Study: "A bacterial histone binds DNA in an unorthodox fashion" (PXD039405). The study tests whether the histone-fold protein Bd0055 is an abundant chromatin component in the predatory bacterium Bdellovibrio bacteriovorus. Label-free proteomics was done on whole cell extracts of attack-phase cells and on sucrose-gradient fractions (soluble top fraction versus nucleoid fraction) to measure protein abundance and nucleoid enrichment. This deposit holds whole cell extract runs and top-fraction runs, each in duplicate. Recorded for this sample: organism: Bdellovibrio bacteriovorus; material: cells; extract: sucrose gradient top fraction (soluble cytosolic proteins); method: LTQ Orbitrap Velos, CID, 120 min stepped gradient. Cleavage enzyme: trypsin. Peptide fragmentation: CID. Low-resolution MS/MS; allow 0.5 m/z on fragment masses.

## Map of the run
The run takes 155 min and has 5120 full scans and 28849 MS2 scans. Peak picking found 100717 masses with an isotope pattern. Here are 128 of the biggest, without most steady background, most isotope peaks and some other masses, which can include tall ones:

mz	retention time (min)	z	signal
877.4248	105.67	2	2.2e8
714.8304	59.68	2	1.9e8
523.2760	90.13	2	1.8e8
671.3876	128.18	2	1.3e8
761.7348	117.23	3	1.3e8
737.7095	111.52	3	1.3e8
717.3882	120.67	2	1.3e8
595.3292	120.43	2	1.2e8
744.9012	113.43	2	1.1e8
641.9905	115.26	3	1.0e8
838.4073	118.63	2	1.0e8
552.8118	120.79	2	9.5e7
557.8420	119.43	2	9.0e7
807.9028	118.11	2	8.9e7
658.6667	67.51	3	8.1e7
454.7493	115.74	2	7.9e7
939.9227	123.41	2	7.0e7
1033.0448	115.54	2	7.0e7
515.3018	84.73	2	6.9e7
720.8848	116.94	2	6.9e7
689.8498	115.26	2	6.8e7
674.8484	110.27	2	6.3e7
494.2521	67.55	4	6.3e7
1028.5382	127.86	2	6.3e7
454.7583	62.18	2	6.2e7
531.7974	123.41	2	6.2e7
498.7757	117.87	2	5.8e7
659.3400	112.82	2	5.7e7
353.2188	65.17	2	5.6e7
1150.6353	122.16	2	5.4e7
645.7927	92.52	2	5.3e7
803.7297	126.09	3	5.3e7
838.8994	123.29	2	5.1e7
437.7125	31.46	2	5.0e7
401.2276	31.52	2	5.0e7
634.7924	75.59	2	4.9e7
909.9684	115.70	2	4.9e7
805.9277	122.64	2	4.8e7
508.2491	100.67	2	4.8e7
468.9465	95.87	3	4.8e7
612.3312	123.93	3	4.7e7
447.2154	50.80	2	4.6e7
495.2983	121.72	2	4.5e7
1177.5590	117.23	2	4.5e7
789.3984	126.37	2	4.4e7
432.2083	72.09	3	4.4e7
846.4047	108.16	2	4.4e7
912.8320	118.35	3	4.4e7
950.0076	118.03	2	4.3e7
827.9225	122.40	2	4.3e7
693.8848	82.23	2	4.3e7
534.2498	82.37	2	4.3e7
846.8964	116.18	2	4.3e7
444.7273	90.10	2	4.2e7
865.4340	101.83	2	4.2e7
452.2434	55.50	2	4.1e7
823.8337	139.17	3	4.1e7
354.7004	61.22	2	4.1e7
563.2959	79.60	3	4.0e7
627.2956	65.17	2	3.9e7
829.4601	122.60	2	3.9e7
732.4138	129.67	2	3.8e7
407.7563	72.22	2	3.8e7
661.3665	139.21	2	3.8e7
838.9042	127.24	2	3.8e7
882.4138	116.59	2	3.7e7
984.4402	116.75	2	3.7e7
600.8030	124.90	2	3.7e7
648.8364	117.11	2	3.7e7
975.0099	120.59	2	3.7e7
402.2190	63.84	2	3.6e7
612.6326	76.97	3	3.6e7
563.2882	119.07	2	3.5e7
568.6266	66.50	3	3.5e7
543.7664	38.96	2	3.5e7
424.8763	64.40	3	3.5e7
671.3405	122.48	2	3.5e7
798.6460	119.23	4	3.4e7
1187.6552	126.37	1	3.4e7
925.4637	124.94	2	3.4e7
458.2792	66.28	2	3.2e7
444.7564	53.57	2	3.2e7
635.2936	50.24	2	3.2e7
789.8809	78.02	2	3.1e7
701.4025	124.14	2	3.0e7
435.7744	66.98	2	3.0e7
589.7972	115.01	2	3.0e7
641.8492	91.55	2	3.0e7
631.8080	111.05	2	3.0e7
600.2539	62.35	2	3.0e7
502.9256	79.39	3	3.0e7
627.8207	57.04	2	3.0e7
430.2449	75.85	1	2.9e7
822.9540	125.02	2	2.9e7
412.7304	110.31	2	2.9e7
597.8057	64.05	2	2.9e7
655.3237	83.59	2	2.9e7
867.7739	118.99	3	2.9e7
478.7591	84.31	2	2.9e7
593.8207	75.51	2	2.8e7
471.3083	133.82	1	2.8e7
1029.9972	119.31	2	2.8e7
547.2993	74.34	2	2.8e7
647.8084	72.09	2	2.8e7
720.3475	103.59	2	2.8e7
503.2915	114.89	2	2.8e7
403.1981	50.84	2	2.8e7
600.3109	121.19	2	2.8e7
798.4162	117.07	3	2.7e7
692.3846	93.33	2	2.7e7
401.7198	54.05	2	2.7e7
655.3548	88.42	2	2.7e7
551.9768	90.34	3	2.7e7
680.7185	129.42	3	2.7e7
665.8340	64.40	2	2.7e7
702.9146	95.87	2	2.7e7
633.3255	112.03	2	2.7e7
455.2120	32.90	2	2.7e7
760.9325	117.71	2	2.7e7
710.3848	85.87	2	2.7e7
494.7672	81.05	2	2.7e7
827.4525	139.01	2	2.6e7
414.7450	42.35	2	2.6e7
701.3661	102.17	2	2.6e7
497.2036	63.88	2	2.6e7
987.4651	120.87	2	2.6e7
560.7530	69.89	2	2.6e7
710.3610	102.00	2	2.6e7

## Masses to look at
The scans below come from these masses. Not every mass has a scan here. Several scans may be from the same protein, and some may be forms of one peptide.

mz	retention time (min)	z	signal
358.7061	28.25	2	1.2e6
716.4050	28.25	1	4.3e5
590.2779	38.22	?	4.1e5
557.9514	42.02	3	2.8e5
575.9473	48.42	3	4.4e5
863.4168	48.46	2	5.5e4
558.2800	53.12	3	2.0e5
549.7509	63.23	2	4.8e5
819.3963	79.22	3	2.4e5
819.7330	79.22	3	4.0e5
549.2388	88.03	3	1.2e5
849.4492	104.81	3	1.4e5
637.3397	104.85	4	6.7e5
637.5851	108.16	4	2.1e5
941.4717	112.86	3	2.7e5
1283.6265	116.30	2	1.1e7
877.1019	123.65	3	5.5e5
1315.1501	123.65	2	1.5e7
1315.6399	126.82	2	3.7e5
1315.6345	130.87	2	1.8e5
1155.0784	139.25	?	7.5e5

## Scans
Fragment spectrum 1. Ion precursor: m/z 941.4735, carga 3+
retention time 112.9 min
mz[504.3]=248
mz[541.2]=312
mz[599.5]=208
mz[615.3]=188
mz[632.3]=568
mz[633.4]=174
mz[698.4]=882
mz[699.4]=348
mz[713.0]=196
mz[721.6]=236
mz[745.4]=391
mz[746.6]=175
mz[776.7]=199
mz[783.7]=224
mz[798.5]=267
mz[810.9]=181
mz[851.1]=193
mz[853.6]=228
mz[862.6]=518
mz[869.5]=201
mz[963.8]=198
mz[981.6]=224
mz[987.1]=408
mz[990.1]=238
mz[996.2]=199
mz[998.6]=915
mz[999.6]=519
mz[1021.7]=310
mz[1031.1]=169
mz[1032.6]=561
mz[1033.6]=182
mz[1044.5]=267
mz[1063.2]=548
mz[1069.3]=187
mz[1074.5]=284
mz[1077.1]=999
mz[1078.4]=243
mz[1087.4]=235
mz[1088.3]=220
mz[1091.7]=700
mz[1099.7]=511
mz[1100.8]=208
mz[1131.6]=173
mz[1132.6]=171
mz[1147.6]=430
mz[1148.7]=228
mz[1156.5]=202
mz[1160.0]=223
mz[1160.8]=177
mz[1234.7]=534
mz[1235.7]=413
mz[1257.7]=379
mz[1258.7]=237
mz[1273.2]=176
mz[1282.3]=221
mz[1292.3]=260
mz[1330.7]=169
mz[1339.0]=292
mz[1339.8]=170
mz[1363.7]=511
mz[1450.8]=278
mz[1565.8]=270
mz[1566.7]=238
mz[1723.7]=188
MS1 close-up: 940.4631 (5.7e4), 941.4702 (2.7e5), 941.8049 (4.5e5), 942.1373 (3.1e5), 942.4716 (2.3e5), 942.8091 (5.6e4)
Identified fragments: b(9) 998.6 | b(6) 698.4 | y(5) 632.3 | y(9) 1032.6 | y(20)++ 1063.2 | y(11) 1234.7 | b(9) iso1 999.6 | y(16)++ 862.6 | y(12) 1363.7 | b(10) 1099.7 | y(10) 1147.6 | y(11) iso1 1235.7 | b(19)-H2O++ 987.1 | y(6) 745.4 | b(12) 1257.7 | b(6) iso1 699.4 | b(25)++ 1339.0 | y(13) 1450.8 | y(14) 1565.8 | a(7) 798.5 | y(4) 504.3 | y(19)-H2O++ 990.1 | y(14) iso1 1566.7 | b(12) iso1 1258.7 | b(14)-H2O++ 721.6 | y(16)-H2O++ 853.6 | y(10) iso1 1148.7 | b(9)-NH3 981.6 | y(14)++ 783.7 | b(22)++ 1160.0 | b(24)++ 1282.3 | b(5) 599.5 | b(10) iso1 1100.8 | b(19)++ 996.2 | y(18)++ 963.8 | y(16) 1723.7 | y(5)-NH3 615.3 | y(9) iso1 1033.6 | b(24)-H2O++ 1273.2 | y(6) iso1 746.6 | y(5) iso1 633.4
Suggested sequence: VRELTVQATTGTN[Deamidated]SESDLSSIQDEIK
Match confidence: leaning, 80%
Competing matches: VRELTVQ[Deamidated]ATTGTNSESDLSSIQDEIK (doubtful, 10%)
Localization is not certain.
Protein: Flagellin (fliC, P04949, Escherichia coli)

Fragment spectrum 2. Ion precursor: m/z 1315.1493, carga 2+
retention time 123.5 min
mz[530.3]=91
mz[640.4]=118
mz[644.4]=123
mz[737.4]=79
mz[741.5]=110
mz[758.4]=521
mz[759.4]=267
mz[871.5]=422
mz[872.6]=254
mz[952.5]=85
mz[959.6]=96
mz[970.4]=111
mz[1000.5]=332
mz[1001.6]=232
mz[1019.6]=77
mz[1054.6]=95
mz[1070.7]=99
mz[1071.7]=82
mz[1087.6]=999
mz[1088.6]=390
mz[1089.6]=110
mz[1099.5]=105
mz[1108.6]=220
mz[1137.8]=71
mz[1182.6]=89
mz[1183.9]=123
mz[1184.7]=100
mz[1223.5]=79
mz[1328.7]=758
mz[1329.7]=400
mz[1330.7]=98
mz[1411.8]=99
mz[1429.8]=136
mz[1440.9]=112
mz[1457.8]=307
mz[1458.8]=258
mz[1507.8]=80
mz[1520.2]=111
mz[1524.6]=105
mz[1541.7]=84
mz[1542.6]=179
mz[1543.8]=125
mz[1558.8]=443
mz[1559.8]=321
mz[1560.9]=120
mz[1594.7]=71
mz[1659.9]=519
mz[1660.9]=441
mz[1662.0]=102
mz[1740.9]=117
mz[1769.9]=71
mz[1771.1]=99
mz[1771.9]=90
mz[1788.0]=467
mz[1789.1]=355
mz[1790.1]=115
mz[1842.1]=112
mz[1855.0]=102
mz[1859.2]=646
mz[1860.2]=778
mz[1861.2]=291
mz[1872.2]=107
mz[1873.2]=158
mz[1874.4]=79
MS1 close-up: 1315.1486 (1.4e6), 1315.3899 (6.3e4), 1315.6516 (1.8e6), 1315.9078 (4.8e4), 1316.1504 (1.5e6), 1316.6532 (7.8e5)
Identified fragments: y(9) 1087.6 | y(17) iso1 1860.2 | y(12) 1328.7 | y(17) 1859.2 | y(6) 758.4 | y(15) 1659.9 | y(16) 1788.0 | y(14) 1558.8 | y(15) iso1 1660.9 | y(7) 871.5 | y(12) iso1 1329.7 | y(9) iso1 1088.6 | y(16) iso1 1789.1 | y(8) 1000.5 | y(14) iso1 1559.8 | y(13) 1457.8 | y(6) iso1 759.4 | y(13) iso1 1458.8 | y(7) iso1 872.6 | y(8) iso1 1001.6 | b(16) 1542.6 | b(15) 1429.8 | b(16) iso1 1543.8 | y(5) 644.4 | b(18)-H2O 1740.9 | b(10) 970.4 | y(6)-NH3 741.5 | y(20)-H2O++ or y(9)-NH3 1070.7 | b(11)-NH3 1054.6 | y(4) 530.3 | y(10)-H2O 1182.6 | b(10)-H2O 952.5 | y(14)-NH3 1541.7 | y(16)-H2O 1769.9
Suggested sequence: NANDGISVAQTTEGALSEINNNLQR
Match confidence: confident, 99%
Competing matches: none found
Protein: Flagellin (fliC, P04949, Escherichia coli)

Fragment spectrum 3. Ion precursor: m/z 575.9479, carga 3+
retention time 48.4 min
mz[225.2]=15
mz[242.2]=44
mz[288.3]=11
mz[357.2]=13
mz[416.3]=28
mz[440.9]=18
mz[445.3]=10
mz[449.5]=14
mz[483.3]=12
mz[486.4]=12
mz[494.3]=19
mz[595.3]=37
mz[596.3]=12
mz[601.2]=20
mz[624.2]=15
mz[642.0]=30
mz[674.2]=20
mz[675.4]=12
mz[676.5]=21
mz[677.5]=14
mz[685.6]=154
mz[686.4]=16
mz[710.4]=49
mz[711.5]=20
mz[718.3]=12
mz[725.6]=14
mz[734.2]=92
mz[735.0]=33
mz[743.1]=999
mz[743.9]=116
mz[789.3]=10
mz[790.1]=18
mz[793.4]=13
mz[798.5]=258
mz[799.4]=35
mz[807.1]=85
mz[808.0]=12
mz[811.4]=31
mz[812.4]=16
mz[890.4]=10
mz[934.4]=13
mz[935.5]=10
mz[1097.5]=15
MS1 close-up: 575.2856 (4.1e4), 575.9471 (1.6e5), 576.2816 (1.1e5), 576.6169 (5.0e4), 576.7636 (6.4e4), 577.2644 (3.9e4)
Identified fragments: y(13)++ 743.1 | y(14)-NH3++ 798.5 | y(12)++ 685.6 | b(13)++ or y(13)-H2O++ 734.2 | y(14)++ 807.1 | y(6) 710.4 | y(5) 595.3 | y(7) 811.4 | y(11)++ 642.0 | a(4) 416.3 | y(12)-H2O++ 676.5 | y(6) iso1 711.5 | y(7) iso1 812.4 | y(10) 1097.5 | y(5) iso1 596.3
Suggested sequence: LQDSK[Carbamidomethyl]GNDTDTYALK
Match confidence: fairly confident, 85%
Competing matches: other (doubtful, 15%)
Protein: Flagellin (fliC, P04949, Escherichia coli)

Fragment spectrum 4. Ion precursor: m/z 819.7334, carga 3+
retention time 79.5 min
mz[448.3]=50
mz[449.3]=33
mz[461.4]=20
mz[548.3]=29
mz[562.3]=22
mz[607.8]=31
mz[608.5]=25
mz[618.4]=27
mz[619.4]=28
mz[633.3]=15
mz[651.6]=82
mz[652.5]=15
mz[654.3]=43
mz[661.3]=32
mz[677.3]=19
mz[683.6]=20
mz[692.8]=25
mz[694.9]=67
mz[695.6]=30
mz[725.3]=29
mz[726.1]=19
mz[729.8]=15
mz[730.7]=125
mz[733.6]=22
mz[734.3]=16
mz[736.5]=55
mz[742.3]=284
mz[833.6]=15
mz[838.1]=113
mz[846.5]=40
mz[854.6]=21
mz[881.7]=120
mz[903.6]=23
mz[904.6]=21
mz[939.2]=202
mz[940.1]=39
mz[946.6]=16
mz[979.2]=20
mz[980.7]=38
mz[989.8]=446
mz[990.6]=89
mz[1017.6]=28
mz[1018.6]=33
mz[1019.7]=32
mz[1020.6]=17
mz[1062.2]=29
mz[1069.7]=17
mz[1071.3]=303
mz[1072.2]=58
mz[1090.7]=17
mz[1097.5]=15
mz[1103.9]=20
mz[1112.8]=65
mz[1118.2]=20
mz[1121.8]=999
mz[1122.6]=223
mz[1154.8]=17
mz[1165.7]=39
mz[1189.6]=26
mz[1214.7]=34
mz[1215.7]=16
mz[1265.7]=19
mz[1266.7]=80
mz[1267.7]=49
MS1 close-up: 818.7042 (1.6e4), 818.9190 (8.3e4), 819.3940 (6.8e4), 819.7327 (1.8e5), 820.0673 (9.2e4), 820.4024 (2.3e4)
Identified fragments: y(23)++ 1121.8 | y(21)++ 989.8 | y(22)++ 1071.3 | y(23)-H2O+++ 742.3 | y(20)++ 939.2 | y(15)++ 730.7 | y(19)++ 881.7 | y(18)++ 838.1 | y(13)++ 651.6 | y(7) 661.3 | y(6) 548.3 | y(10) 1017.6 | y(12)++ 608.5 | b(5)-H2O 562.3
Suggested sequence: TITYTDSSGAASSPTAVK[Carboxymethyl]LGGDDGK
Match confidence: tentative, 40%
Competing matches: other (tentative, 60%)
Protein: Flagellin (fliC, P04949, Escherichia coli), if the peptide is right

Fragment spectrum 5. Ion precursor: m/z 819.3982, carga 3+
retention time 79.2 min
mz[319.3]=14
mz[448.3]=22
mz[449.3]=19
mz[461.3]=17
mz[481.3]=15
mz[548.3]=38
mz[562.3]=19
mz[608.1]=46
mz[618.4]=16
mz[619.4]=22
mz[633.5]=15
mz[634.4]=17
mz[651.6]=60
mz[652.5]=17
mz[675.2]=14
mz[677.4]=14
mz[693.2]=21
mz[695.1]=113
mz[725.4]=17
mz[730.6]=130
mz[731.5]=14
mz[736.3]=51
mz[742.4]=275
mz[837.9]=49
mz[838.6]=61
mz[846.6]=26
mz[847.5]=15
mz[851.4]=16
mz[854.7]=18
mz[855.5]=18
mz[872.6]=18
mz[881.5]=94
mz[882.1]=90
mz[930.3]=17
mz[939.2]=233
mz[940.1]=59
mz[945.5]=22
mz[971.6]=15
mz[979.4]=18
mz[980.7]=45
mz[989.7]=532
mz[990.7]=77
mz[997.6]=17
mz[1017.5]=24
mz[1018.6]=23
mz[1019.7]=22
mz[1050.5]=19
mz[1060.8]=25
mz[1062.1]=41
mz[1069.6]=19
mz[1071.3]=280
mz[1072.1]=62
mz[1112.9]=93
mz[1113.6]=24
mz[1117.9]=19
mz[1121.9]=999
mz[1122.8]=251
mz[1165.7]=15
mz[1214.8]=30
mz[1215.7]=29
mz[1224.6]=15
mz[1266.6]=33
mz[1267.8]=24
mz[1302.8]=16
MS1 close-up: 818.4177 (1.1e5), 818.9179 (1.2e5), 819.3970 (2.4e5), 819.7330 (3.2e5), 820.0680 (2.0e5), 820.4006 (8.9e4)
Identified fragments: y(23)++ 1121.9 | y(21)++ 989.7 | y(22)++ 1071.3 | y(20)++ 939.2 | y(15)++ 730.6 | y(14)++ 695.1 | y(19)++ 881.5 | y(23)-H2O++ 1112.9 | y(13)++ 651.6 | y(18)++ 837.9 | y(12)++ 608.1 | y(22)-H2O++ 1062.1 | y(6) 548.3 | y(12) 1214.8 | y(8) 846.6 | b(22)-H2O++ 1060.8 | y(9) 945.5 | y(8) iso1 847.5
Suggested sequence: TITYTDSSGAASSPTAVK[Carbamidomethyl]LGGDDGK
Match confidence: leaning, 65%
Competing matches: TITYTDSSGAASSPTAVKLGGD[Carbamidomethyl]DGK (doubtful, 5%); other (doubtful, 30%)
Localization is not certain.
Protein: Flagellin (fliC, P04949, Escherichia coli), if the peptide is right

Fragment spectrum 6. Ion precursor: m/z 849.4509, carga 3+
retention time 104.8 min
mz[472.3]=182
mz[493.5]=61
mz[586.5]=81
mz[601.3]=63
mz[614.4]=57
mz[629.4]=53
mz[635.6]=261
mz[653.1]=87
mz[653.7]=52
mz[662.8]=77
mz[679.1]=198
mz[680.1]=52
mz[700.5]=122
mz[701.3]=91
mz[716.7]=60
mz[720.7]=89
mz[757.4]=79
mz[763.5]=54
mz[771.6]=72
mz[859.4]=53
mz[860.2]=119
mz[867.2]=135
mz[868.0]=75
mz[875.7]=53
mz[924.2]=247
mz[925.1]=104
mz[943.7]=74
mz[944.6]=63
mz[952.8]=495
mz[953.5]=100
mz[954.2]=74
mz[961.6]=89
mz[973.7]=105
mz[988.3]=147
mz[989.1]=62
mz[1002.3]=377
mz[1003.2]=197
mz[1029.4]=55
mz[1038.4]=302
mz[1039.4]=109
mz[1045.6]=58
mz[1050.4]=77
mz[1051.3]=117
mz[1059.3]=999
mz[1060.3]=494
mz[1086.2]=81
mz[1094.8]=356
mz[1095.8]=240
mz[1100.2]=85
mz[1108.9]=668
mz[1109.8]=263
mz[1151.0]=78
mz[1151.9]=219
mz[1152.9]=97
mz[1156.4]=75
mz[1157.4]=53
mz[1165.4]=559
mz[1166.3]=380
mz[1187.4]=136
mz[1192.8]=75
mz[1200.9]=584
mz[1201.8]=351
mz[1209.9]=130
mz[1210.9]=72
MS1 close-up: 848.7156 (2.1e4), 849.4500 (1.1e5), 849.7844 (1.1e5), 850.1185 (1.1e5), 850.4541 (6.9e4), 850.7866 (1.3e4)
Identified fragments: b(19)++ 1059.3 | b(20)++ 1108.9 | b(22)++ 1200.9 | b(21)++ 1165.4 | b(17)++ 952.8 | b(18)++ 1002.3 | y(19)++ 1038.4 | b(17)+++ 635.6 | b(16)++ 924.2 | y(21)++ 1151.9 | b(12)++ 679.1 | b(4) 472.3 | b(15)++ 867.2 | y(7) 700.5 | y(18)++ 973.7 | y(9) 961.6 | b(10)++ 586.5 | b(5) 601.3 | b(8)++ 493.5
Suggested sequence: SRLDEIDRVSGQTQFNGVNVLAK
Match confidence: confident, 99%
Competing matches: none found
Protein: Flagellin (fliC, P04949, Escherichia coli)

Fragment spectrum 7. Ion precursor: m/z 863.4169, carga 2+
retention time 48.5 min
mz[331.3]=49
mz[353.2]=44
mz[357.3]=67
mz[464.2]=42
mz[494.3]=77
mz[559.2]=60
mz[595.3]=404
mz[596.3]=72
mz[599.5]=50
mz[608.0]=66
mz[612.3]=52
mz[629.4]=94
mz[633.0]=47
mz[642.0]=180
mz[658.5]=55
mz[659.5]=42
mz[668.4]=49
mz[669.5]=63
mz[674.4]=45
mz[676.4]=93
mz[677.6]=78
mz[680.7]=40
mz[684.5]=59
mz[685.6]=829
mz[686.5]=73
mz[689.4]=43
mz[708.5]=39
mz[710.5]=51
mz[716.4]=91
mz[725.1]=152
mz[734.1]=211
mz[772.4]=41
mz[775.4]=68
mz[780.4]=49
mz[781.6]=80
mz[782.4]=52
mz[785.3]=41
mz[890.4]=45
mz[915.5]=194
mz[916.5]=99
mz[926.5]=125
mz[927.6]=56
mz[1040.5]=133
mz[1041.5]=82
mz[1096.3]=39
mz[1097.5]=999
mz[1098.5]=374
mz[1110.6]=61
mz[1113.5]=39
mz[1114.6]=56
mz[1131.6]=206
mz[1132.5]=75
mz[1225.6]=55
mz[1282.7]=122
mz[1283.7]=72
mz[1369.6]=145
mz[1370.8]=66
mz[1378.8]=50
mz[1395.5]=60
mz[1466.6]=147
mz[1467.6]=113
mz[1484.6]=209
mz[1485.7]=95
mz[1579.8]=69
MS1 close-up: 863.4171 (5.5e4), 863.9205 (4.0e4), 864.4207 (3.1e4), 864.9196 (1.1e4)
Same neutral mass as scan 3, in a different charge state and at about the same time. Shared peaks include that scan's y(5), y(6), y(10), y(11)++ and y(12)++.
Identified fragments: y(10) 1097.5 | y(12)++ 685.6 | y(5) 595.3 | y(10) iso1 1098.5 | b(13)++ or y(13)-H2O++ 734.1 | y(13) 1484.6 | b(10) 1131.6 | b(8) 915.5 | y(11)++ 642.0 | b(13) 1466.6 | y(12) 1369.6 | y(9) 1040.5 | y(8) 926.5 | y(11) 1282.7 | b(8) iso1 916.5 | y(13) iso1 1485.7 | b(5) 629.4 | y(12)-H2O++ 676.4 | y(9) iso1 1041.5 | y(4) 494.3 | b(10) iso1 1132.5 | y(5) iso1 596.3 | y(11) iso1 1283.7 | b(14) 1579.8 | b(3) 357.3 | y(12) iso1 1370.8 | b(12) 1395.5 | y(8) iso1 927.6 | b(10)-NH3 1114.6 | a(6) 658.5 | b(5)-NH3 612.3 | y(6) 710.5 | y(3) 331.3 | b(6)-H2O 668.4 | a(7) 772.4 | b(10)-H2O 1113.5
Suggested sequence: LQDSK[Carbamidomethyl]GNDTDTYALK
Match confidence: fairly confident, 90%
Competing matches: none found
Protein: Flagellin (fliC, P04949, Escherichia coli)

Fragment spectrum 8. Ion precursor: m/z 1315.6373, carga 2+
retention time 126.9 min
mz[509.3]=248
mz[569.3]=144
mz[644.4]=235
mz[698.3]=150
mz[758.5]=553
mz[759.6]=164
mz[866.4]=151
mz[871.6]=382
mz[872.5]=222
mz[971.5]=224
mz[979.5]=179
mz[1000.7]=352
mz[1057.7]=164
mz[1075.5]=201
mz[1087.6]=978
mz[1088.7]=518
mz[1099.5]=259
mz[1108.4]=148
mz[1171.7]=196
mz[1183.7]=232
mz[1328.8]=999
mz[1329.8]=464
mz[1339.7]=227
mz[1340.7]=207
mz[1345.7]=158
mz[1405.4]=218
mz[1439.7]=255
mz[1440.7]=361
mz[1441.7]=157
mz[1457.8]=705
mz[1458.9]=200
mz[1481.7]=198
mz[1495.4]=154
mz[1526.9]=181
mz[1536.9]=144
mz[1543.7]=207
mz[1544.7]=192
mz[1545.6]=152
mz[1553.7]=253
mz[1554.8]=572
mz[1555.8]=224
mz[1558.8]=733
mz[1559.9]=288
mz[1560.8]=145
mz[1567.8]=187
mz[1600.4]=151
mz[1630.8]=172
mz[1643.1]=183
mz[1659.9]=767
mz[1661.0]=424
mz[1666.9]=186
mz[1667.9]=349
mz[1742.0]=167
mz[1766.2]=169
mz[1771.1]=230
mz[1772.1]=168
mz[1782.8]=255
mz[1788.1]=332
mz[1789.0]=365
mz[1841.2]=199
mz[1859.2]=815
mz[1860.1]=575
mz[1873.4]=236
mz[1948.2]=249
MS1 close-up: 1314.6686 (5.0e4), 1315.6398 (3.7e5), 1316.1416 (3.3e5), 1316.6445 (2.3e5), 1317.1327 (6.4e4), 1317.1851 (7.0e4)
Against scan 2, the neutral mass is about 0.98 Da heavier. The peaks in common include that scan's y(8), y(9), y(12), y(13), y(14), y(15), y(16) and y(17).
Identified fragments: y(12) 1328.8 | y(9) 1087.6 | y(17) 1859.2 | y(15) 1659.9 | y(14) 1558.8 | y(13) 1457.8 | y(17) iso1 1860.1 | y(6) 758.5 | y(9) iso1 1088.7 | y(12) iso1 1329.8 | y(15) iso1 1661.0 | y(7) 871.6 | y(16) iso1 1789.0 | y(8) 1000.7 | y(16) 1788.1 | y(14) iso1 1559.9 | y(5) 644.4 | y(10)-NH3 1183.7 | b(10) 971.5 | y(7) iso1 872.5 | b(16) 1543.7 | y(13) iso1 1458.9 | b(16) iso1 1544.7 | b(16)-NH3 1526.9 | b(17) 1630.8 | b(18)-H2O 1742.0 | y(6) iso1 759.6 | y(21)++ 1108.4 | b(6)-NH3 569.3
Suggested sequence: NAN[Deamidated]DGISVAQTTEGALSEINNNLQR
Match confidence: tentative, 60%
Competing matches: N[Deamidated]ANDGISVAQTTEGALSEINNNLQR (doubtful, 25%); NANDGISVAQ[Deamidated]TTEGALSEINNNLQR (doubtful, 10%)
Localization is not certain.
Protein: Flagellin (fliC, P04949, Escherichia coli)

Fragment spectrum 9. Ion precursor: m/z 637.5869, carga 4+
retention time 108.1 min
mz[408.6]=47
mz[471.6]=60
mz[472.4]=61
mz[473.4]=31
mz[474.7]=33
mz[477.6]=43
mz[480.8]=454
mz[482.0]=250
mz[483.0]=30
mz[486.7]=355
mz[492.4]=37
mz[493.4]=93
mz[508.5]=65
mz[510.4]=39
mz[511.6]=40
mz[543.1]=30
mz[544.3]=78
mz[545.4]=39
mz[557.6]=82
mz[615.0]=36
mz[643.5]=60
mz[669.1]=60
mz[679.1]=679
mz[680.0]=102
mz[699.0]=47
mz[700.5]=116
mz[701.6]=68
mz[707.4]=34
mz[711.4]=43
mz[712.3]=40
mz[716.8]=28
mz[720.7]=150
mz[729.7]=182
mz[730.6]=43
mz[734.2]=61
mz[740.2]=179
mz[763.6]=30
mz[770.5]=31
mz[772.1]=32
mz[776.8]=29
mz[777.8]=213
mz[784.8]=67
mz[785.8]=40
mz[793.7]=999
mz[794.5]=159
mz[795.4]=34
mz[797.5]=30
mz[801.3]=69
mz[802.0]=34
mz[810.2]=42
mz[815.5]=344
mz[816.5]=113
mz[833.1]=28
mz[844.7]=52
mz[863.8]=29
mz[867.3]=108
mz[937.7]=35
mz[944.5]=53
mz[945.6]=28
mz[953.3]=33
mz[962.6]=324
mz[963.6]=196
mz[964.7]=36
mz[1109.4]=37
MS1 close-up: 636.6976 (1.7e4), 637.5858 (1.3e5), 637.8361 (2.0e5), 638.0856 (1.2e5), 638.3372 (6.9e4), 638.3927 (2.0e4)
Relative to scan 6, the neutral mass is about 0.99 Da heavier. Recurring here: that scan's b(8)++, b(12)++, b(15)++ and y(7).
Identified fragments: b(14)++ 793.7 | b(12)++ 679.1 | b(13)+++ 486.7 | y(8) 815.5 | y(9) 962.6 | b(21)+++ 777.8 | y(9) iso1 963.6 | b(13)++ 729.7 | b(20)+++ 740.2 | b(13)-H2O++ 720.7 | y(7) 700.5 | y(8) iso1 816.5 | b(15)++ 867.3 | b(8)++ 493.4 | y(5) 544.3 | y(7) iso1 701.6 | y(6) 643.5 | b(11)++ 615.0
Suggested sequence: SRLDEIDRVSGQTQFN[Deamidated]GVNVLAK
Match confidence: fairly confident, 90%
Competing matches: none found
Protein: Flagellin (fliC, P04949, Escherichia coli)

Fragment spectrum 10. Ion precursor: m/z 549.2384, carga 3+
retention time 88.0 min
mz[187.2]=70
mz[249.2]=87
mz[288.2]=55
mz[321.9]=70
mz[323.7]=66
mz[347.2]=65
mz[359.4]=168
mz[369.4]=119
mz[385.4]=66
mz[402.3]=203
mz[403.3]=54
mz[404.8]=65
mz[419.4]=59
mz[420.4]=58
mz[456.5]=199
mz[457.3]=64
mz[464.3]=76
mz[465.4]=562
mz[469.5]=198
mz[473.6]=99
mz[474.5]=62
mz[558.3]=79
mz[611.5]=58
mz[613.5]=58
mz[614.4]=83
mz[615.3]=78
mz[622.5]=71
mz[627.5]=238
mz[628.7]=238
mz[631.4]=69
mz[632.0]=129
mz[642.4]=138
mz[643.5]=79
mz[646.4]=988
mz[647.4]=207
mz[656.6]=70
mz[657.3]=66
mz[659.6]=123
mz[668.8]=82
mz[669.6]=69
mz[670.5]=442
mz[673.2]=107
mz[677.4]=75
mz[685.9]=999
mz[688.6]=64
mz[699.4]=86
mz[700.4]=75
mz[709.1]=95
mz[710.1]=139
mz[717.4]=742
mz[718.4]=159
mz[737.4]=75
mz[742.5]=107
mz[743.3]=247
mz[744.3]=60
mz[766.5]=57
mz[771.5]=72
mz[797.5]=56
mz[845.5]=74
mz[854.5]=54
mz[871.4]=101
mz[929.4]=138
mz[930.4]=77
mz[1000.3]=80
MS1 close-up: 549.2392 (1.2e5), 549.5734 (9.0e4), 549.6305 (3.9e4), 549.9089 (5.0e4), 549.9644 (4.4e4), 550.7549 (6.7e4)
Identified fragments: y(5) 646.4 | y(6) 717.4 | b(7)++ 465.4 | b(6) 743.3 | y(5) iso1 647.4 | y(3) 402.3 | y(6)++ 359.4 | y(6) iso1 718.4 | b(7) 929.4 | y(11)++ 709.1 | b(8) 1000.3 | b(9)++ 558.3 | b(7) iso1 930.4 | y(5)++ 323.7 | b(6) iso1 744.3 | y(12)++ 766.5 | y(2) 288.2 | y(3) iso1 403.3
Suggested sequence: NDNHDFWADENLR
Match confidence: confident, 99%
Competing matches: none found
Protein: Tyrosine specific protein phosphatase (Bd0771, Q6MPS3)

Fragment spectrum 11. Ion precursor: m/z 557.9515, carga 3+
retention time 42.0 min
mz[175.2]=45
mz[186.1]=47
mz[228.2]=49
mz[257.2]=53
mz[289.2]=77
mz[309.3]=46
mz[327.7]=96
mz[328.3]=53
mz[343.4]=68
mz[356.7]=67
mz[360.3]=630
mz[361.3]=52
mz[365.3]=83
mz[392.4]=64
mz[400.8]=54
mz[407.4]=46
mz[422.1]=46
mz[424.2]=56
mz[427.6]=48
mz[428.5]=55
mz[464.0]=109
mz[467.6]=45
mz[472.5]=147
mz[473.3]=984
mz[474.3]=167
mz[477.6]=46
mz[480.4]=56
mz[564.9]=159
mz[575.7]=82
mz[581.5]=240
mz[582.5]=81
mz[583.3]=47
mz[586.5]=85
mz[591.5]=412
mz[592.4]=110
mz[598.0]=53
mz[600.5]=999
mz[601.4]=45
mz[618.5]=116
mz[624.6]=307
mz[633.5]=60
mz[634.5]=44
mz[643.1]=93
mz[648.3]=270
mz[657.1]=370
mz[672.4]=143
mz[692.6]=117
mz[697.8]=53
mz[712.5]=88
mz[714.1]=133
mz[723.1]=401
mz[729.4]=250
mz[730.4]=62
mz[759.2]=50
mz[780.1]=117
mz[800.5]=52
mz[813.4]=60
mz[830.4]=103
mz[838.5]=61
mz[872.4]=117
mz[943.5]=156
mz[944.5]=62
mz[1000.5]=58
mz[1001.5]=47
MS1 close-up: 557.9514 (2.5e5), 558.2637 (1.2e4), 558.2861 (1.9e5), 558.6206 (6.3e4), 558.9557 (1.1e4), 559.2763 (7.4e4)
Identified fragments: b(12)++ 600.5 | y(4) 473.3 | y(3) 360.3 | b(12)-H2O++ 591.5 | y(14)++ 723.1 | b(13)++ 657.1 | b(13)-NH3++ or b(13)-H2O++ 648.3 | y(7) 729.4 | y(4) iso1 474.3 | b(11)++ 564.9 | b(9) 943.5 | b(9)++ 472.5 | y(6) 672.4 | y(14)-H2O++ 714.1 | b(14)++ 692.6 | y(15)++ 780.1 | b(8) 872.4 | y(7)-NH3 712.5 | y(7)++ 365.3 | y(2) 289.2 | b(9) iso1 944.5 | y(7) iso1 730.4 | b(10) 1000.5 | y(8)++ 400.8 | y(3) iso1 361.3 | y(8) 800.5 | b(2) 228.2 | y(1) 175.2
Suggested sequence: INSAK[Carbamidomethyl]DDAAGQAIANR
Match confidence: tentative, 60%
Competing matches: INSAKDD[Carbamidomethyl]AAGQAIANR (doubtful, 5%); INSAKD[Carbamidomethyl]DAAGQAIANR (doubtful, 5%); other (doubtful, 30%)
Localization is not certain.
Protein: Flagellin (fliC, P04949, Escherichia coli), if the peptide is right

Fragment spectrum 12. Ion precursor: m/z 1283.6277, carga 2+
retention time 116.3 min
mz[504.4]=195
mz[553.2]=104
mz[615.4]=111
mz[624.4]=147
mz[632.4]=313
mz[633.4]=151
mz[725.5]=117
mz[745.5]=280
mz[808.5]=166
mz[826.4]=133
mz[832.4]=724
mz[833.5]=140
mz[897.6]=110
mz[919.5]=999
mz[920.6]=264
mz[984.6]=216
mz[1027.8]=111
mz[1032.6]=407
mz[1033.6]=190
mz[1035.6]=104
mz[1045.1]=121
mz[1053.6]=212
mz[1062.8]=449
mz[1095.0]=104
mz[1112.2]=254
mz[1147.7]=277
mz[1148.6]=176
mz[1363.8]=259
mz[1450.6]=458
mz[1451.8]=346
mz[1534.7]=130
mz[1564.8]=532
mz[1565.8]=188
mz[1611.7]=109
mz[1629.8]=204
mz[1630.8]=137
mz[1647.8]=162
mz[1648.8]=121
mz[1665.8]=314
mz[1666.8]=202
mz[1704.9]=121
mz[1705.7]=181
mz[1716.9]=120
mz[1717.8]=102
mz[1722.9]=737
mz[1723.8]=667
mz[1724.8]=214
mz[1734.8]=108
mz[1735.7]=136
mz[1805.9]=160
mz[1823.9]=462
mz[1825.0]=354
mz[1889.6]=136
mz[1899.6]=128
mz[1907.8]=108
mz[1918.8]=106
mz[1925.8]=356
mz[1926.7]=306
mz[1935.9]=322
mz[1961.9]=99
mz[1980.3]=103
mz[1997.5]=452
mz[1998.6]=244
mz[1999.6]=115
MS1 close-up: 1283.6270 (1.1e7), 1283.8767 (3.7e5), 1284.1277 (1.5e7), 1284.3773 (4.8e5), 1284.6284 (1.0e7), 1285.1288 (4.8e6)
Identified fragments: y(8) 919.5 | y(16) 1722.9 | y(7) 832.4 | y(16) iso1 1723.8 | y(14) 1564.8 | y(17) 1823.9 | y(13) 1450.6 | y(20)++ 1062.8 | y(9) 1032.6 | y(17) iso1 1825.0 | y(13) iso1 1451.8 | y(15) 1665.8 | y(5) 632.4 | y(6) 745.5 | y(10) 1147.7 | y(8) iso1 920.6 | y(12) 1363.8 | y(21)++ 1112.2 | b(10)-H2O 984.6 | y(20)-H2O++ 1053.6 | b(16)-H2O 1629.8 | y(15) iso1 1666.8 | y(4) 504.4 | y(9) iso1 1033.6 | y(14) iso1 1565.8 | y(16)-NH3 1705.7 | y(10) iso1 1148.6 | b(16) 1647.8 | y(17)-H2O 1805.9 | y(5) iso1 633.4 | b(6)-H2O 624.4 | y(7) iso1 833.5 | b(17) iso1 1735.7 | b(15) 1534.7 | b(16) iso1 1648.8 | y(16)-H2O 1704.9 | b(17)-H2O 1716.9 | b(7)-H2O 725.5 | y(5)-NH3 615.4 | b(17) 1734.8 | b(5)-H2O 553.2
Suggested sequence: ELTVQATTGTNSESDLSSIQDEIK
Match confidence: confident, 99%
Competing matches: none found
Protein: Flagellin (fliC, P04949, Escherichia coli)

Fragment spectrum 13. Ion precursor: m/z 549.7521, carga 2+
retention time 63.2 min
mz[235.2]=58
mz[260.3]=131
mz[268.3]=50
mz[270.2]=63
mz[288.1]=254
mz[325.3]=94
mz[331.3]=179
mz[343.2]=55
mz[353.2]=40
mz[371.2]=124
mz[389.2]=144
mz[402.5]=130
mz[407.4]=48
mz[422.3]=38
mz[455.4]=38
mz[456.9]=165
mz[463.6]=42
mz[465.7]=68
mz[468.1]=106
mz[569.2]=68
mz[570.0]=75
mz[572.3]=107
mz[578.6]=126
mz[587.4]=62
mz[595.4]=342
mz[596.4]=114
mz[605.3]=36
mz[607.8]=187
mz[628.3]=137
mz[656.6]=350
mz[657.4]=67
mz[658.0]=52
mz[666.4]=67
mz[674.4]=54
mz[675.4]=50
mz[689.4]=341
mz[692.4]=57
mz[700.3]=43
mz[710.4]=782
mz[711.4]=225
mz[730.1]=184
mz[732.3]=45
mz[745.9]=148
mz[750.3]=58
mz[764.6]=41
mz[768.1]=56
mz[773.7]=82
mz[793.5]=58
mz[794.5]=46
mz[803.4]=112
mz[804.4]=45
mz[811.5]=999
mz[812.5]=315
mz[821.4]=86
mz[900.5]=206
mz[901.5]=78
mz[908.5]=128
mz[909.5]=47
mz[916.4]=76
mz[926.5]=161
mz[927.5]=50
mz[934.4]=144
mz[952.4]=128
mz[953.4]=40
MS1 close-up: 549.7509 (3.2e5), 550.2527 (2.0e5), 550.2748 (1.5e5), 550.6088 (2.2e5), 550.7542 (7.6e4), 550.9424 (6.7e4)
Against scan 7, this peptide measures about 627.33 Da lighter. Shared peaks include that scan's y(3), y(5), y(6) and y(8). Moved by the same mass: scan 7's b(8) to 288.1 (b(3) here), b(14) to 952.4 (b(9) here).
Identified fragments: y(7) 811.5 | y(6) 710.4 | y(5) 595.4 | y(7) iso1 812.5 | b(3) 288.1 | y(6) iso1 711.4 | y(3) 331.3 | y(8) 926.5 | b(4) 389.2 | b(9)-H2O 934.4 | y(2) 260.3 | b(9) 952.4 | y(8)-H2O 908.5 | b(4)-H2O 371.2 | y(5) iso1 596.4 | b(8)-H2O 821.4 | b(3)-H2O 270.2 | y(7)-H2O 793.5 | b(7)-H2O 750.3 | y(6)-H2O 692.4 | y(8) iso1 927.5 | b(9) iso1 953.4 | b(6) 605.3
Suggested sequence: GN[Deamidated]DTDTYALK
Match confidence: fairly confident, 90%
Competing matches: none found
Protein: Flagellin (fliC, P04949, Escherichia coli)

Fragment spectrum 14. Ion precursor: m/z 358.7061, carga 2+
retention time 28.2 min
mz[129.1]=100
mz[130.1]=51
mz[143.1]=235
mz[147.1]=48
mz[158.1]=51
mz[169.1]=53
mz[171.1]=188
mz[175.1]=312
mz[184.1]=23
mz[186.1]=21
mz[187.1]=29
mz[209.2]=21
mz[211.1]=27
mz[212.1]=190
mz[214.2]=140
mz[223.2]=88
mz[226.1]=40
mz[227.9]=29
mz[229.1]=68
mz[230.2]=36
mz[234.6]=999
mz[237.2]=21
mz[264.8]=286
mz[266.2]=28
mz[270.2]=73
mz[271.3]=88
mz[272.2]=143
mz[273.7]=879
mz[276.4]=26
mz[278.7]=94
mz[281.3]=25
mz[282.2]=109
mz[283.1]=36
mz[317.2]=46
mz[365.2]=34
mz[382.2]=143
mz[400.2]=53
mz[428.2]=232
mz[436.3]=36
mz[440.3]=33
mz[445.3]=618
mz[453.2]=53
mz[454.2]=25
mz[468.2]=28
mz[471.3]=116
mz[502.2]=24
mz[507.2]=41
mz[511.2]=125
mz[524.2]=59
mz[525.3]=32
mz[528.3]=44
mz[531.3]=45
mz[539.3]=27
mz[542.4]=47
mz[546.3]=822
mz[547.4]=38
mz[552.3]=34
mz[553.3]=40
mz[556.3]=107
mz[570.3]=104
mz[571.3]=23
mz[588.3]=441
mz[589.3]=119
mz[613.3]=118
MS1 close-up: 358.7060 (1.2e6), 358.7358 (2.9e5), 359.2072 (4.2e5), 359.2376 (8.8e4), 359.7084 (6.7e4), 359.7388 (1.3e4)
Identified fragments: y(5)++ 273.7 | y(5) 546.3 | y(4) 445.3 | y(1) 175.1 | y(5)-H2O++ 264.8 | a(2) 143.1 | y(4)-NH3 428.2 | b(2) 171.1 | b(4)-H2O 382.2 | b(3) 272.2 | b(5) 471.3 | y(4)++ 223.2 | y(2)-NH3 229.1 | b(6)-H2O 524.2 | b(4) 400.2 | b(5)-H2O 453.2 | y(1)-NH3 158.1 | b(6) 542.4 | y(3) 317.2 | y(5)-H2O 528.3 | y(5) iso1 547.4
Suggested sequence: GLTQAAR
Match confidence: fairly confident, 85%
Competing matches: other (doubtful, 15%)
Protein: Flagellin (fliC, P04949, Escherichia coli)

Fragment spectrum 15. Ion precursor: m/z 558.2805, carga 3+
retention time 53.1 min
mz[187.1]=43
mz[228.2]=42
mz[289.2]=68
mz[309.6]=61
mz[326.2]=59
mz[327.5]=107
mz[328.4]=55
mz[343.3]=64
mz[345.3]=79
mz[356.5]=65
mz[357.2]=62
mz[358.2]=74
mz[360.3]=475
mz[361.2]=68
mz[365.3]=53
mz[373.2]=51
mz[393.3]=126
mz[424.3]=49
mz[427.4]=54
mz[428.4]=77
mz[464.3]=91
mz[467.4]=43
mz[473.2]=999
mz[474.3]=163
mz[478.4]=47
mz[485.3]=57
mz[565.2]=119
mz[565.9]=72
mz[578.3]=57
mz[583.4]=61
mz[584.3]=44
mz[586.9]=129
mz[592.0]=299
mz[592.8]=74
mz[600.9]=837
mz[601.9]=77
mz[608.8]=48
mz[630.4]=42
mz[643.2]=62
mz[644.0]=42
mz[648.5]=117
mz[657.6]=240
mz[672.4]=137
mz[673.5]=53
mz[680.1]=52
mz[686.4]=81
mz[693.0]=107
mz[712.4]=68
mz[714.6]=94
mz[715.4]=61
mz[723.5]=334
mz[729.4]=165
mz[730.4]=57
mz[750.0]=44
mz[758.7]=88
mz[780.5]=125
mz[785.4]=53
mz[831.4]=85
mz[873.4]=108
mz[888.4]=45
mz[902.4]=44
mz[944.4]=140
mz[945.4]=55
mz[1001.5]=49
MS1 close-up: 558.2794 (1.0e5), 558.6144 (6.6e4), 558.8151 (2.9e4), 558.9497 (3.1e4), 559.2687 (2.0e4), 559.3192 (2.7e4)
Identified fragments: y(4) 473.2 | b(12)++ 600.9 | y(3) 360.3 | y(14)++ 723.5 | b(12)-H2O++ 592.0 | b(13)++ 657.6 | y(7) 729.4 | y(4) iso1 474.3 | b(9) 944.4 | y(6) 672.4 | y(15)++ 780.5 | b(11)++ 565.2 | b(13)-H2O++ 648.5 | b(8) 873.4 | b(14)++ 693.0 | y(2) 289.2 | y(3) iso1 361.2 | y(7) iso1 730.4 | b(9) iso1 945.4 | y(6) iso1 673.5 | b(7)-NH3 785.4 | y(13)++ 680.1 | b(10) 1001.5 | b(15)++ 750.0 | b(2) 228.2
Suggested sequence: INSAK[Carboxymethyl]DDAAGQAIANR
Match confidence: leaning, 70%
Competing matches: other (doubtful, 30%)
Protein: Flagellin (fliC, P04949, Escherichia coli), if the peptide is right

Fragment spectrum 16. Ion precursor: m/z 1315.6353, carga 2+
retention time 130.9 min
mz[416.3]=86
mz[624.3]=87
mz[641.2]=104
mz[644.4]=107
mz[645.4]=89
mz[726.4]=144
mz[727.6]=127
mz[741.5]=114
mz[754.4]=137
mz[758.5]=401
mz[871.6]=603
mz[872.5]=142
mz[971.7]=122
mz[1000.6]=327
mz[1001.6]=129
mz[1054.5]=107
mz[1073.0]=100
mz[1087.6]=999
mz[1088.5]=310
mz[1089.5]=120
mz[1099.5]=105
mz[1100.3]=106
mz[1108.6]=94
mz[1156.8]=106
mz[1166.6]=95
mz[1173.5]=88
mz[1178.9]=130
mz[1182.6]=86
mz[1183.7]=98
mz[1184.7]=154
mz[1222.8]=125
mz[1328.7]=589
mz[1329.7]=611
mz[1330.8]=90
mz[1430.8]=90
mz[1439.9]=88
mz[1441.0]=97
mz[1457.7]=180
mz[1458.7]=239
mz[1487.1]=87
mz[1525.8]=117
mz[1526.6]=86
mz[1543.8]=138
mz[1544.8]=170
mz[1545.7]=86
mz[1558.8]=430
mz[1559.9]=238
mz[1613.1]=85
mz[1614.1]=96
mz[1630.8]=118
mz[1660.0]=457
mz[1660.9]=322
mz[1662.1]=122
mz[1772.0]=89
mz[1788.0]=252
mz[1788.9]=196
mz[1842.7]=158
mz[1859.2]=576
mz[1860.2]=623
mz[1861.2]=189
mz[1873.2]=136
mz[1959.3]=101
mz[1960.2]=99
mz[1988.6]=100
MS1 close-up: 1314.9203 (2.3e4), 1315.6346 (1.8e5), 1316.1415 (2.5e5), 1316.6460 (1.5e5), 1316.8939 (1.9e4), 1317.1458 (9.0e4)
Identified fragments: y(9) 1087.6 | y(17) iso1 1860.2 | y(12) iso1 1329.7 | y(7) 871.6 | y(12) 1328.7 | y(17) 1859.2 | y(15) 1660.0 | y(14) 1558.8 | y(6) 758.5 | y(8) 1000.6 | y(15) iso1 1660.9 | y(9) iso1 1088.5 | y(16) 1788.0 | y(14) iso1 1559.9 | y(16) iso1 1788.9 | y(13) 1457.7 | y(7) iso1 872.5 | b(16) 1543.8 | b(8)-H2O 754.4 | y(8) iso1 1001.6 | y(23)++ 1222.8 | b(17) 1630.8 | b(16)-H2O 1525.8 | y(6)-NH3 741.5 | b(11)-H2O 1054.5 | y(5) 644.4 | y(22)-H2O++ 1156.8 | y(10)-NH3 1183.7 | b(15) 1430.8 | b(12) 1173.5 | y(3) 416.3 | y(10)-H2O 1182.6 | b(16)-H2O iso1 1526.6
Suggested sequence: N[Deamidated]ANDGISVAQTTEGALSEINNNLQR
Match confidence: tentative, 40%
Competing matches: NANDGISVAQ[Deamidated]TTEGALSEINNNLQR (doubtful, 30%); NAN[Deamidated]DGISVAQTTEGALSEINNNLQR (doubtful, 20%)
Localization is not certain.
Protein: Flagellin (fliC, P04949, Escherichia coli)

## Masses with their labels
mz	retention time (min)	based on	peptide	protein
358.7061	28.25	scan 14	GLTQAAR	fliC
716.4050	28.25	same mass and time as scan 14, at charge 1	GLTQAAR	fliC
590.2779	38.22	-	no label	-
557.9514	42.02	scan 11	INSAK[Carbamidomethyl]DDAAGQAIANR (uncertain)	fliC, if the peptide is right
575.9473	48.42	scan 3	LQDSK[Carbamidomethyl]GNDTDTYALK	fliC
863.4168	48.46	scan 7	LQDSK[Carbamidomethyl]GNDTDTYALK	fliC
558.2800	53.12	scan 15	INSAK[Carboxymethyl]DDAAGQAIANR (uncertain)	fliC, if the peptide is right
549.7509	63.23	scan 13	GN[Deamidated]DTDTYALK	fliC
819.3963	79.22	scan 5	TITYTDSSGAASSPTAVK[Carbamidomethyl]LGGDDGK (uncertain)	fliC, if the peptide is right
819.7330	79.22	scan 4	TITYTDSSGAASSPTAVK[Carboxymethyl]LGGDDGK (only a guess)	fliC, if the peptide is right
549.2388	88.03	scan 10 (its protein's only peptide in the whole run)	NDNHDFWADENLR	Tyrosine specific protein phosphatase (Q6MPS3) (rests on one peptide)
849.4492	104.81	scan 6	SRLDEIDRVSGQTQFNGVNVLAK	fliC
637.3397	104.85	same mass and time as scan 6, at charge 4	SRLDEIDRVSGQTQFNGVNVLAK	fliC
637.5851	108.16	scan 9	SRLDEIDRVSGQTQFN[Deamidated]GVNVLAK	fliC
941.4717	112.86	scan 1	VRELTVQATTGTN[Deamidated]SESDLSSIQDEIK (site uncertain)	fliC
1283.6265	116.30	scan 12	ELTVQATTGTNSESDLSSIQDEIK	fliC
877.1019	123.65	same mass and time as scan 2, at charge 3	NANDGISVAQTTEGALSEINNNLQR	fliC
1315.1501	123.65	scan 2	NANDGISVAQTTEGALSEINNNLQR	fliC
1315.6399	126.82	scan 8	NAN[Deamidated]DGISVAQTTEGALSEINNNLQR (site uncertain)	fliC
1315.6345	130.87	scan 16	N[Deamidated]ANDGISVAQTTEGALSEINNNLQR (site uncertain)	fliC
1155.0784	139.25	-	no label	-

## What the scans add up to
- Scans 1, 2, 3, 6, 7, 8, 9, 12, 13, 14 and 16: 7 peptides of Flagellin (fliC, P04949, Escherichia coli). These scans cover residues 60-140 and 307-321 of its 498 residues. Scans 4, 5, 11 and 15 may belong here too.